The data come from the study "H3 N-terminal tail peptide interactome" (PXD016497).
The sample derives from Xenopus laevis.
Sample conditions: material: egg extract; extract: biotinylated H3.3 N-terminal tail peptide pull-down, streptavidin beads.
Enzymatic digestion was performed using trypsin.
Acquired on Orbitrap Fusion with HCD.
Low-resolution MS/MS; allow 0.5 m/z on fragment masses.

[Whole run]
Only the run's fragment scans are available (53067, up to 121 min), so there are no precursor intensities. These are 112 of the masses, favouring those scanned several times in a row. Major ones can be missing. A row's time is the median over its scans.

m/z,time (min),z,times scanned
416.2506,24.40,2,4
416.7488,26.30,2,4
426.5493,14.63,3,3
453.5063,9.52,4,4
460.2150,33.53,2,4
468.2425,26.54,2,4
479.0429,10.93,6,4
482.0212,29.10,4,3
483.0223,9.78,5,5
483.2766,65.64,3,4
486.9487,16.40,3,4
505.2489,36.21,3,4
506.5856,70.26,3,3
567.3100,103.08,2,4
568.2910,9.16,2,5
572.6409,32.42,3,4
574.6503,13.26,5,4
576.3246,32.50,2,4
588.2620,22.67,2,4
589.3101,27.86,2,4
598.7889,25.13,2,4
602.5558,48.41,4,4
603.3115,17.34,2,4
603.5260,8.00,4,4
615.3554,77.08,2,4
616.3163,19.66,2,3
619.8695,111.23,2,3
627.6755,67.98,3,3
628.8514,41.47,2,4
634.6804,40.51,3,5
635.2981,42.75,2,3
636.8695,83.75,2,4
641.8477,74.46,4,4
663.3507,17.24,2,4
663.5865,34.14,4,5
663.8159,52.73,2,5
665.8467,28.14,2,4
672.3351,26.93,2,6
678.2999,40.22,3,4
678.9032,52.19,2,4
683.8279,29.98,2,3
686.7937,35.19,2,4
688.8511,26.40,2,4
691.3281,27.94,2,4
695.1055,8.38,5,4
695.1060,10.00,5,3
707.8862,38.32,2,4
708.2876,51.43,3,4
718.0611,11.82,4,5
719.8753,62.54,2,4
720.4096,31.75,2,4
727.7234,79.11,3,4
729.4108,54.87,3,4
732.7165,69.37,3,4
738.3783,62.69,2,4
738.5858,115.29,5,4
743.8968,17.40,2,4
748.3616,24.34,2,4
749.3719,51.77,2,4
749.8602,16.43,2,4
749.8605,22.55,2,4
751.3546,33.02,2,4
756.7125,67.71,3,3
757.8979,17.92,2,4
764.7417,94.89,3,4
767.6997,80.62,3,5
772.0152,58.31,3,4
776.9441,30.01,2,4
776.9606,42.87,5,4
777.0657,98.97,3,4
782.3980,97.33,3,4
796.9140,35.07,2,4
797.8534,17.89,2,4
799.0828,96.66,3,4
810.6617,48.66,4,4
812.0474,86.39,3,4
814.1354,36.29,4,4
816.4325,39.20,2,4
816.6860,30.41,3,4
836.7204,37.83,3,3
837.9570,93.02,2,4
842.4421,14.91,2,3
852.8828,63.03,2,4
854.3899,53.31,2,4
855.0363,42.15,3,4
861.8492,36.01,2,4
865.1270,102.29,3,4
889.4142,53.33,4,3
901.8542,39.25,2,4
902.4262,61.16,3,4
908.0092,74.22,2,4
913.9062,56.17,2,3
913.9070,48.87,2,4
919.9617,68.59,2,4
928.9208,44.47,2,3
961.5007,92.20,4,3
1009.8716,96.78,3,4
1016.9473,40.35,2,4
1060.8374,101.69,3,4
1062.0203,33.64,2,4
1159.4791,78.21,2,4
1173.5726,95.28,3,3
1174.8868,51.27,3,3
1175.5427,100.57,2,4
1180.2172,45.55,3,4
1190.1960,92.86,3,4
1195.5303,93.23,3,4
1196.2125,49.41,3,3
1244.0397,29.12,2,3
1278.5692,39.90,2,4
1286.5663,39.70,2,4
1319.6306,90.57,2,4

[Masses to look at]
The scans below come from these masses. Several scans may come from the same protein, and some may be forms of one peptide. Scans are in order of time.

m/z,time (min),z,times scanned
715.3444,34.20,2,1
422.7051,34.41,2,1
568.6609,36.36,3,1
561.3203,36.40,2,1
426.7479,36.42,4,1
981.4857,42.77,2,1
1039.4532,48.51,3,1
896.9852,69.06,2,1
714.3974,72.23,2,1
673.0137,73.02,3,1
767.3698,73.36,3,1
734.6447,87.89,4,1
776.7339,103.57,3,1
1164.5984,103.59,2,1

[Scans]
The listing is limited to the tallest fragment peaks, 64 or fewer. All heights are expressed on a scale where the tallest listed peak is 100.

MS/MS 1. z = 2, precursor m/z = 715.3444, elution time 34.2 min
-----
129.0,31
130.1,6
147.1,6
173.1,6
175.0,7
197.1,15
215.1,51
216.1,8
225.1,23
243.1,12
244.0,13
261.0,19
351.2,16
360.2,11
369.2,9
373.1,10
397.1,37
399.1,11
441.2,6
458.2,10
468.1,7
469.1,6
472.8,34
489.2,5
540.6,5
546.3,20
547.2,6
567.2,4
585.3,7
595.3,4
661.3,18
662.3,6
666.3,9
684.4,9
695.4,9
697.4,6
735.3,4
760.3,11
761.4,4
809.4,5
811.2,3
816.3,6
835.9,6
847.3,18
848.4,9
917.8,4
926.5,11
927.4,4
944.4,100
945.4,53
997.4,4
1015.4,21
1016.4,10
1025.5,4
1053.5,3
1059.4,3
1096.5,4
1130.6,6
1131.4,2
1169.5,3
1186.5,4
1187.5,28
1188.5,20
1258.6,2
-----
Leading candidate: ELGDAPSVDGEVGGK
How sure: 99%
Protein: GCF C-terminal domain-containing protein (paxbp1.S, A0A974HVA7)
Ion assignments: y(10) = 944.4; y(10) M+1 = 945.4; a(2) = 215.1; b(4)-H2O = 397.1; y(10)++ = 472.8; y(1)-H2O = 129.0; y(13) = 1187.5; b(2)-H2O = 225.1; y(11) = 1015.4; y(6) = 546.3; y(13) M+1 = 1188.5; y(3) = 261.0; y(9) = 847.3; y(7) = 661.3; y(3)-NH3 = 244.0; b(2) = 243.1; y(4) = 360.2; y(8) = 760.3; y(10)-H2O = 926.5; y(11) M+1 = 1016.4; a(5) = 458.2; y(9) M+1 = 848.4; b(5)-H2O = 468.1; y(1) = 147.1; y(12) = 1130.6; y(7) M+1 = 662.3; y(6) M+1 = 547.2; y(5) = 489.2; y(11)-H2O = 997.4; y(8) M+1 = 761.4; y(12) M+1 = 1131.4

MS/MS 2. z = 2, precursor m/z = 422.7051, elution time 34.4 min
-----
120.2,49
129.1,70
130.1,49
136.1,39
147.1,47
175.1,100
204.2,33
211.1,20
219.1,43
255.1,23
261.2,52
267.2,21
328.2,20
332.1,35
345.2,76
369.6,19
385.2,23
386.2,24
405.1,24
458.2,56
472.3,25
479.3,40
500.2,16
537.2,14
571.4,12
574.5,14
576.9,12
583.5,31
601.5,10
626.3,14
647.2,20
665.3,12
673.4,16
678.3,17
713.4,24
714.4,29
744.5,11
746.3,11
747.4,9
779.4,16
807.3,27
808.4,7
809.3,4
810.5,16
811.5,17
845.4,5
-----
Leading candidate: MSFFAGGK
How sure: 99%
Protein: LOC398475 protein (LOC398475, Q7ZYH8)
Ion assignments: y(1)-H2O = 129.1; y(3) = 261.2; immonium F = 120.2; y(1) = 147.1; b(2) = 219.1; y(5) = 479.3; y(4) = 332.1; y(2) = 204.2; y(7) = 713.4; y(6) = 626.3

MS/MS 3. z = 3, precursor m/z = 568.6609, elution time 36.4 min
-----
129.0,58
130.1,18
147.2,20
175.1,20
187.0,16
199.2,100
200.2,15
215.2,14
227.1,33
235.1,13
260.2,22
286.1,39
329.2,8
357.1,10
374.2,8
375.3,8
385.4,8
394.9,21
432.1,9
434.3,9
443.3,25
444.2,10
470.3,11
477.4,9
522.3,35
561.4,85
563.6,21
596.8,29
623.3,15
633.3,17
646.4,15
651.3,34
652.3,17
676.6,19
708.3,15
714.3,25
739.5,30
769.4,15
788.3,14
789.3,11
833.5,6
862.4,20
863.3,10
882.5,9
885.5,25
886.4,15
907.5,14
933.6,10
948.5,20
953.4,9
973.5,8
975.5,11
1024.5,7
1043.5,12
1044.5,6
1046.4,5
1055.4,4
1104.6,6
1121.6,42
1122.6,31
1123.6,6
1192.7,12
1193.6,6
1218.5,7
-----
Leading candidate: LIADVAPAAIKEHDIK
How sure: 99%
Protein: Flap endonuclease 1-A (fen1-a, P70040) (or a close relative)
Ion assignments: a(2) = 199.2; y(10)++ = 561.4; y(1)-H2O = 129.0; y(10) = 1121.6; b(2) = 227.1; y(10) M+1 = 1122.6; y(14)++ = 739.5; y(11)++ or b(12)++ = 596.8; y(2) = 260.2; y(1) = 147.2; y(6) = 769.4; y(5)-H2O = 623.3; y(12)++ = 646.4; y(11) or b(12) = 1192.7; y(3)-H2O = 357.1; y(7) = 882.5; y(8)++ = 477.4; y(8) = 953.4; y(6)++ = 385.4; y(9) = 1024.5; y(10)-NH3 = 1104.6

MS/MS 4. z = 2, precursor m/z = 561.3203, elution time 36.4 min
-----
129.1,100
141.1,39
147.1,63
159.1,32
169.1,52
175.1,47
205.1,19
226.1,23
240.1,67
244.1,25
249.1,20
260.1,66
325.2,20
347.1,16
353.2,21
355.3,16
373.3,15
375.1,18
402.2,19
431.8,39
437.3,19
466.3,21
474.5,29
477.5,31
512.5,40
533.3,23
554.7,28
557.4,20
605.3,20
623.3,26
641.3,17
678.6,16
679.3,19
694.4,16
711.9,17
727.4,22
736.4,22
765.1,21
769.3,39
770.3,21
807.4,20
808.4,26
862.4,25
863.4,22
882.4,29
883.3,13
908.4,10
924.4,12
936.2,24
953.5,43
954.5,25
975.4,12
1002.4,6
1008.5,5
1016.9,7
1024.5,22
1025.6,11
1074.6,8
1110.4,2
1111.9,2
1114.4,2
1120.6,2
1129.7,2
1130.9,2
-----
Against scan 3, this peptide measures about 582.33 Da lighter. The peaks in common include that scan's y(1), y(2), y(6), y(7), y(8), y(8)++ and y(9).
Leading candidate: PAAIKEHDIK
How sure: 99%
Protein: Flap endonuclease 1-A (fen1-a, P70040) (or a close relative)
Ion assignments: y(1)-H2O = 129.1; b(3) = 240.1; y(2) = 260.1; y(1) = 147.1; b(2) = 169.1; y(8) = 953.5; a(2) = 141.1; b(8)++ = 431.8; y(6) = 769.3; y(8)++ = 477.5; y(7) = 882.4; y(8) M+1 = 954.5; b(8) = 862.4; y(9) = 1024.5; y(6) M+1 = 770.3; b(4) = 353.2; a(4) = 325.2; y(3) = 375.1; y(5) = 641.3; y(7) M+1 = 883.3; b(9) = 975.4; y(9) M+1 = 1025.6

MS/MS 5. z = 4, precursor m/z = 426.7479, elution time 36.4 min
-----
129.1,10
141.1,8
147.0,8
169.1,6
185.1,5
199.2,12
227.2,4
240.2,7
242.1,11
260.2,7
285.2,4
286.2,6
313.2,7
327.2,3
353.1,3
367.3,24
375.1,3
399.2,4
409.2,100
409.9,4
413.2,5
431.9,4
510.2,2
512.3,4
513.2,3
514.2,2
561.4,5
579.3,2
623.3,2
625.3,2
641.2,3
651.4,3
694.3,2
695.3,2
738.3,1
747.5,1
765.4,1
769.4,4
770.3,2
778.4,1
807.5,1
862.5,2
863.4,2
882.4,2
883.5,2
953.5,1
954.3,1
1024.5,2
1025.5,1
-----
Same neutral mass as scan 3, in a different charge state and at about the same time. Shared peaks include that scan's b(2), y(1), y(2), y(6), y(8), y(9) and y(10)++.
Leading candidate: LIADVAPAAIKEHDIK
How sure: 99%
Protein: Flap endonuclease 1-A (fen1-a, P70040) (or a close relative)
Ion assignments: b(8)-H2O++ = 367.3; a(2) = 199.2; y(2)-H2O = 242.1; y(1)-H2O = 129.1; y(1) = 147.0; y(2) = 260.2; y(10)++ = 561.4; b(4) = 413.2; b(2) = 227.2; y(6) = 769.4; y(5) = 641.2; y(3) = 375.1; y(5)-H2O = 623.3; y(6) M+1 = 770.3; y(9) = 1024.5; y(8) = 953.5; y(9) M+1 = 1025.5

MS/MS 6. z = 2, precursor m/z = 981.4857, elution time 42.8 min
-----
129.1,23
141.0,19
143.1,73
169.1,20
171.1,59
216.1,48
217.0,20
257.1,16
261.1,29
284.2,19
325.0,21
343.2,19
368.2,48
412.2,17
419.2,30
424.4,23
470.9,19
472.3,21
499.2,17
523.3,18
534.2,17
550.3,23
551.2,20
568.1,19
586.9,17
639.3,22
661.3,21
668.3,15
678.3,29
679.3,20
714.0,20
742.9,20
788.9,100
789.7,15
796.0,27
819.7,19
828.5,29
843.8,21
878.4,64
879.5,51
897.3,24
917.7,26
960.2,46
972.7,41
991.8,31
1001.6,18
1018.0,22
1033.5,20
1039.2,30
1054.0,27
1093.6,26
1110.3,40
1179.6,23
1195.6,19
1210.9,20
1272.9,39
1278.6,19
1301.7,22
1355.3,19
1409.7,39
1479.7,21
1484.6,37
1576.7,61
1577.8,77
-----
Leading candidate: AVSQPADNSTISLQMGTNK
How sure: 99%
Protein: Calponin (cnn3.L, Q7ZYF5)
Ion assignments: y(15)++ = 788.9; a(2) = 143.1; y(8) = 878.4; y(15) = 1576.7; b(2) = 171.1; b(4)-H2O = 368.2; p-H2O++ = 972.7; y(4) = 419.2; y(2) = 261.1; y(6) = 678.3; y(5) = 550.3; y(1)-H2O = 129.1; y(11) = 1179.6; y(6)-NH3 = 661.3; y(14) = 1479.7

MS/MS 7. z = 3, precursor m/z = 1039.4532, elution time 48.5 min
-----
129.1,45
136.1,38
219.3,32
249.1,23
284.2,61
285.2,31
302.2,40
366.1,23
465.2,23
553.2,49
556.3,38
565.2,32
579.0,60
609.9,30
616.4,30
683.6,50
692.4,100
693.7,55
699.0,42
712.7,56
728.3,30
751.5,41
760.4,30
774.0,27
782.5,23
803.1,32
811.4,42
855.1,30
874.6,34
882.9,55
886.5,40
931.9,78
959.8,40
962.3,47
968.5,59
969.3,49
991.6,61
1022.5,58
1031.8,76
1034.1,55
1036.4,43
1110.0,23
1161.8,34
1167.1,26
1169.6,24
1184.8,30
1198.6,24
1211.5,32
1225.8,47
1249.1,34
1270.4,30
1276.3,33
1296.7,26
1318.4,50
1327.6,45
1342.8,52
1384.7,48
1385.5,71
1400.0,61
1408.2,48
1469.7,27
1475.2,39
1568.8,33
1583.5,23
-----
Leading candidate: STIYTGSHDGHINYWDAETGENDTFTGK
How sure: 90%
Protein: WD repeat-containing protein 1-A (wdr1-a, Q9W7F2)
Ion assignments: b(13)++ or b(7)-H2O = 692.4; b(11)++ = 579.0; y(9) = 968.5; y(5) = 553.2; y(13) = 1384.7; y(25)++ = 1408.2; b(9) = 962.3; y(1)-H2O = 129.1; b(17)++ = 959.8; b(3) = 302.2; immonium Y = 136.1; y(23)++ = 1276.3; y(21)+++ = 803.1; b(14)++ = 774.0; y(11) = 1198.6; y(7) = 782.5; b(4) = 465.2

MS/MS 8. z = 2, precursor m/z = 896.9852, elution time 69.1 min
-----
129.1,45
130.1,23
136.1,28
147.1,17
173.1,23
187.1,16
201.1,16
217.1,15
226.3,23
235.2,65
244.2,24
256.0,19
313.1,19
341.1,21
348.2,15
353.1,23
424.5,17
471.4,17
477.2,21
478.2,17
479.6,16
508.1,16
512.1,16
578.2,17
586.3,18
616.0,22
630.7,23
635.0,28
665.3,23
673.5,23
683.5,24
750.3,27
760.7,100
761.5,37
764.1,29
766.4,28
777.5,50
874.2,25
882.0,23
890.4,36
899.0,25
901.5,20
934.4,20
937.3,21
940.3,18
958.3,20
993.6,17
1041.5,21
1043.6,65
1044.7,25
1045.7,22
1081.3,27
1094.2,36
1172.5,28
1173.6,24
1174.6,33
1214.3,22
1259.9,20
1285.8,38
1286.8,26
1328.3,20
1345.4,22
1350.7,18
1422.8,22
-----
Leading candidate: SSVPHLEPLAAACSVALK
How sure: 90%
Protein: Vitellogenin-A2 (P18709)
Ion assignments: y(15)++ = 760.7; y(11) = 1043.6; y(1)-H2O = 129.1; y(13) = 1285.8; y(12) = 1172.5; b(7) = 750.3; y(13) M+1 = 1286.8; y(11) M+1 = 1044.7; b(4)-H2O = 353.1; y(14) = 1422.8; y(3)-H2O = 313.1; b(3)-H2O = 256.0; y(1) or a(2) = 147.1; b(5) = 508.1

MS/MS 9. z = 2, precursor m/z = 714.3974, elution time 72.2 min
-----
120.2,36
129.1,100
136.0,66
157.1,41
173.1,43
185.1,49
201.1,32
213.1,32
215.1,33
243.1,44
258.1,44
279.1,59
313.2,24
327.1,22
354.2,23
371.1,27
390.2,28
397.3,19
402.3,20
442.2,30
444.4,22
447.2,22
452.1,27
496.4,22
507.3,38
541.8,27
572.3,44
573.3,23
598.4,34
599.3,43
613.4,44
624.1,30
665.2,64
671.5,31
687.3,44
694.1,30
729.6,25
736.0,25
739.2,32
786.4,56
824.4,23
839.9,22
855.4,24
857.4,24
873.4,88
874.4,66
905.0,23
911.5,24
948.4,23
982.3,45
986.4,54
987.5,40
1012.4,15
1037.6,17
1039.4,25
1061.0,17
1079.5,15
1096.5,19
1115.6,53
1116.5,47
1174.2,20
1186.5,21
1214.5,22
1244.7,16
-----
Leading candidate: ALQELSVDGLLNR
How sure: 99%
Protein: GCF C-terminal domain-containing protein (paxbp1.S, A0A974HVA7)
Ion assignments: y(8) = 873.4; y(7) = 786.4; y(9) = 986.4; y(10) = 1115.6; b(2) = 185.1; y(10) M+1 = 1116.5; y(5) = 572.3; y(6) = 687.3; a(2) or y(1)-H2O = 157.1; y(9) M+1 = 987.5; b(4) = 442.2; y(8)-H2O = 855.4; b(3) = 313.2; y(5) M+1 = 573.3; y(3) = 402.3

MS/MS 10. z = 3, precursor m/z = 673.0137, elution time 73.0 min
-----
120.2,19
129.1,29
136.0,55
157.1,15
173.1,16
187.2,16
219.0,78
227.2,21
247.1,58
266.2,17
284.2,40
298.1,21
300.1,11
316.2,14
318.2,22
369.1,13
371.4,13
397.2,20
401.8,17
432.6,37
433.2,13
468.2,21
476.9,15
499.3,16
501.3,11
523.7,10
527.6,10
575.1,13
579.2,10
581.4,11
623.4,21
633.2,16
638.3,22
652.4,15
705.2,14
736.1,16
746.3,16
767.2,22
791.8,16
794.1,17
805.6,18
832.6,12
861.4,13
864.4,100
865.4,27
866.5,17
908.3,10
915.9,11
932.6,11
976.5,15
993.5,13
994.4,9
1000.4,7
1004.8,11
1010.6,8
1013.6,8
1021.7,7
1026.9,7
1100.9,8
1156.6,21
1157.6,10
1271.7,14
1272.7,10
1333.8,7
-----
Leading candidate: VFAIDSLDYEPEAVAIHK
How sure: 99%
Protein: WD repeat-containing protein 1-A (wdr1-a, Q9W7F2) (or a close relative)
Ion assignments: y(8) = 864.4; a(2) = 219.0; b(2) = 247.1; immonium Y = 136.0; y(2) = 284.2; y(8)++ = 432.6; y(1)-H2O = 129.1; y(8) M+1 = 865.4; y(6) = 638.3; b(3) = 318.2; y(4) = 468.2; y(10) = 1156.6; y(3) = 397.2; immonium F = 120.2; y(14)++ = 794.1; y(2)-H2O = 266.2; b(6) = 633.2; b(7) = 746.3; y(9)-NH3 = 976.5; y(11) = 1271.7; b(8) = 861.4; y(9) = 993.5; b(3)-H2O = 300.1; y(10) M+1 = 1157.6; y(11) M+1 = 1272.7; y(9) M+1 = 994.4

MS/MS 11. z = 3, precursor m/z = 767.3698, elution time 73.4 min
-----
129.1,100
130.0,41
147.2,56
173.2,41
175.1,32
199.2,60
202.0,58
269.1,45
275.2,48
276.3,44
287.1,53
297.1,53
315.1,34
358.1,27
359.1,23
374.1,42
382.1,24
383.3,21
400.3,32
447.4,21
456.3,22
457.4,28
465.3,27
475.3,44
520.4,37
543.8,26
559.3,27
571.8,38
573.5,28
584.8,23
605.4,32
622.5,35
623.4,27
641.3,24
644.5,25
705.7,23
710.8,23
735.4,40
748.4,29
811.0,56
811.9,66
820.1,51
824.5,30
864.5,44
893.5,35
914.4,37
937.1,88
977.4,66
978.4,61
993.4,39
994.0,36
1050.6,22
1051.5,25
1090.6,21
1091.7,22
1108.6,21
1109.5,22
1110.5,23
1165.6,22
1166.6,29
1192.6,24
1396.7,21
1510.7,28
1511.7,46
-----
Leading candidate: GGSLLSFQDDDDGEEIFTVKK
How sure: 99%
Protein: GCF C-terminal domain-containing protein (paxbp1.S, A0A974HVA7)
Ion assignments: y(1)-H2O = 129.1; y(16)++ = 937.1; b(3) = 202.0; y(1) = 147.2; b(4)-H2O = 297.1; y(14)++ = 820.1; y(2) = 275.2; y(4) = 475.3; y(7) = 864.5; y(3) = 374.1; y(6) = 735.4; y(17)++ or y(8) = 993.4; y(15)++ = 893.5; y(5) = 622.5; b(4) = 315.1; y(20)+++ = 748.4; y(13) = 1510.7; y(4)-H2O = 457.4; b(11)-H2O++ = 559.3; y(9) = 1050.6; y(10) = 1165.6

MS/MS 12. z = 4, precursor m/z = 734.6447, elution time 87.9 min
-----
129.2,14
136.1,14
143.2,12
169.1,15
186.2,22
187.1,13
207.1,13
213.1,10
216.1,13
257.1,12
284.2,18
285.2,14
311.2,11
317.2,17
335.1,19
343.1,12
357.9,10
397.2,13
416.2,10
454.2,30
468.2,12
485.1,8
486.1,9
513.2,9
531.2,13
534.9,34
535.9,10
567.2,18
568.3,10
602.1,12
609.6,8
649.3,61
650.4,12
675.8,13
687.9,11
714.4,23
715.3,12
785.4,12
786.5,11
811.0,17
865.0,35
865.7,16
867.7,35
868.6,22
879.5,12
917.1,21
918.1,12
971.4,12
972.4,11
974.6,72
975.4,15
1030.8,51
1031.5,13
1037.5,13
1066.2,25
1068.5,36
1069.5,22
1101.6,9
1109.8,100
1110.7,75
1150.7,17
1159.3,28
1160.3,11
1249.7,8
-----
Leading candidate: AGSFANAVSALNVLRPGEIPDAAFIHAAR
How sure: 99%
Protein: GCF C-terminal domain-containing protein (paxbp1.S, A0A974HVA7)
Ion assignments: y(21)++ = 1109.8; b(14)-H2O++ = 649.3; y(19)++ = 1030.8; y(10) = 1068.5; y(16)++ = 867.7; y(10)++ = 534.9; y(4) = 454.2; y(22)++ = 1159.3; y(20)++ = 1066.2; y(6) = 714.4; y(10) M+1 = 1069.5; y(17)++ = 917.1; a(4) = 335.1; y(5)++ = 284.2; y(5) = 567.2; y(15)++ = 811.0; y(3) = 317.2; b(2) = 129.2; b(3) = 216.1; b(21)-H2O++ = 1031.5; b(6)-NH3 = 531.2; y(6) M+1 = 715.3; y(9) = 971.4; y(7) = 785.4; y(6)++ = 357.9; b(5)-H2O = 416.2

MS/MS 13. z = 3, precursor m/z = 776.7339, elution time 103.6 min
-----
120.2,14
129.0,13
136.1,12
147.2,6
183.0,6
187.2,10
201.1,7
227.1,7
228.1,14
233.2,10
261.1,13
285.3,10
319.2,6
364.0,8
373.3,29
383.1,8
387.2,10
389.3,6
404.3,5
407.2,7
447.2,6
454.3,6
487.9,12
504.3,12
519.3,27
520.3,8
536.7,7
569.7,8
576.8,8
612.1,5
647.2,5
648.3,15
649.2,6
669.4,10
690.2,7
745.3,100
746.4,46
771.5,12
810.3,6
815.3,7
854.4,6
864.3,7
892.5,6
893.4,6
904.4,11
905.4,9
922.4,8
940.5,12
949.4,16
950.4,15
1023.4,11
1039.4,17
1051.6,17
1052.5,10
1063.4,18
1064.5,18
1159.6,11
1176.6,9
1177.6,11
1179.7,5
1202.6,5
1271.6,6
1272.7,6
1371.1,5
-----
Leading candidate: ISVYNYEAVILNGFPESGLSR
How sure: 99%
Protein: Vitellogenin-A2 (P18709)
Ion assignments: y(7) = 745.3; y(7) M+1 = 746.4; y(7)++ = 373.3; y(5) = 519.3; y(19)++ = 1064.5; y(10) = 1063.4; b(9) = 1039.4; y(9) = 949.4; y(6) = 648.3; immonium F = 120.2; immonium Y = 136.1; b(8) = 940.5; y(11) = 1176.6; b(8)-H2O = 922.4; b(10)++ = 576.8; y(5) M+1 = 520.3; b(2) = 201.1; b(12)++ = 690.2; y(8) = 892.5; y(12)-H2O = 1271.6; y(12)-H2O M+1 = 1272.7; y(6) M+1 = 649.2

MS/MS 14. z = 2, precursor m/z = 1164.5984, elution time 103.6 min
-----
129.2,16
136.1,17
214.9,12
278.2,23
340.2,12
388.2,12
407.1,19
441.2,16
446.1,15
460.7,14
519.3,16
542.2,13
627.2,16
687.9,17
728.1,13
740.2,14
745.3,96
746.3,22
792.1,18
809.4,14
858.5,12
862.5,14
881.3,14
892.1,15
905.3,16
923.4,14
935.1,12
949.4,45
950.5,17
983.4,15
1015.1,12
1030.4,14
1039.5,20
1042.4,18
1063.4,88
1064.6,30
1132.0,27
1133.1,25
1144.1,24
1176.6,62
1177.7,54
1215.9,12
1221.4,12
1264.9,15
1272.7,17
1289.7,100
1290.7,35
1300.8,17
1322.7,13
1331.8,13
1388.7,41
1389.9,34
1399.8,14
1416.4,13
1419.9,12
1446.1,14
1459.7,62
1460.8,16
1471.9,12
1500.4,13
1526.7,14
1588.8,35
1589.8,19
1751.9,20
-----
The same neutral mass as scan 13, at another charge and at about the same time. Shared peaks include that scan's b(9), y(5), y(7), y(9), y(10) and y(11).
Leading candidate: ISVYNYEAVILNGFPESGLSR
How sure: 99%
Protein: Vitellogenin-A2 (P18709)
Ion assignments: y(12) = 1289.7; y(7) = 745.3; y(10) = 1063.4; y(14) = 1459.7; y(11) = 1176.6; y(11) M+1 = 1177.7; y(9) = 949.4; y(13) = 1388.7; y(12) M+1 = 1290.7; y(15) = 1588.8; y(7) M+1 = 746.3; y(16) = 1751.9; b(9) = 1039.5; y(15) M+1 = 1589.8; y(9) M+1 = 950.5; y(12)-NH3 = 1272.7; immonium Y = 136.1; y(14) M+1 = 1460.8; y(5) = 519.3; b(8)-NH3 = 923.4; b(6) = 740.2; y(18)++ = 1015.1

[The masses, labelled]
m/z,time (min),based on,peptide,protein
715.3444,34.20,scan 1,ELGDAPSVDGEVGGK,paxbp1.S
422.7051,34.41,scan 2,MSFFAGGK,LOC398475 protein (Q7ZYH8)
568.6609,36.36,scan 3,LIADVAPAAIKEHDIK,fen1-a (or a close relative)
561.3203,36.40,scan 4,PAAIKEHDIK,fen1-a (or a close relative)
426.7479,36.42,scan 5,LIADVAPAAIKEHDIK,fen1-a (or a close relative)
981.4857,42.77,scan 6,AVSQPADNSTISLQMGTNK,cnn3.L
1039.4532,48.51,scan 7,STIYTGSHDGHINYWDAETGENDTFTGK,wdr1-a
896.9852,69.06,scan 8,SSVPHLEPLAAACSVALK,Vitellogenin-A2 (P18709)
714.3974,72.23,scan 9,ALQELSVDGLLNR,paxbp1.S
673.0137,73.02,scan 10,VFAIDSLDYEPEAVAIHK,wdr1-a (or a close relative)
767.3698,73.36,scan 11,GGSLLSFQDDDDGEEIFTVKK,paxbp1.S
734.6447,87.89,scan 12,AGSFANAVSALNVLRPGEIPDAAFIHAAR,paxbp1.S
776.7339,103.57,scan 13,ISVYNYEAVILNGFPESGLSR,Vitellogenin-A2 (P18709)
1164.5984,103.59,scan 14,ISVYNYEAVILNGFPESGLSR,Vitellogenin-A2 (P18709)

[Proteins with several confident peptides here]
- Scans 1, 9, 11 and 12: 4 peptides of GCF C-terminal domain-containing protein (paxbp1.S, A0A974HVA7). These scans cover residues 70-90, 166-194, 202-216 and 760-772 of its 883 residues.
- Scans 3, 4 and 5: 2 peptides of Flap endonuclease 1-A (fen1-a, P70040). These scans cover residues 9-24 of its 382 residues. Each could also come from a close relative.
- Scans 7 and 10: 2 peptides of WD repeat-containing protein 1-A (wdr1-a, Q9W7F2). These scans cover residues 335-362 and 438-455 of its 607 residues. 1 of the peptides could also come from a close relative.
- Scans 8, 13 and 14: 2 peptides of Vitellogenin-A2 (P18709). These scans cover residues 29-49 and 599-616 of its 1807 residues.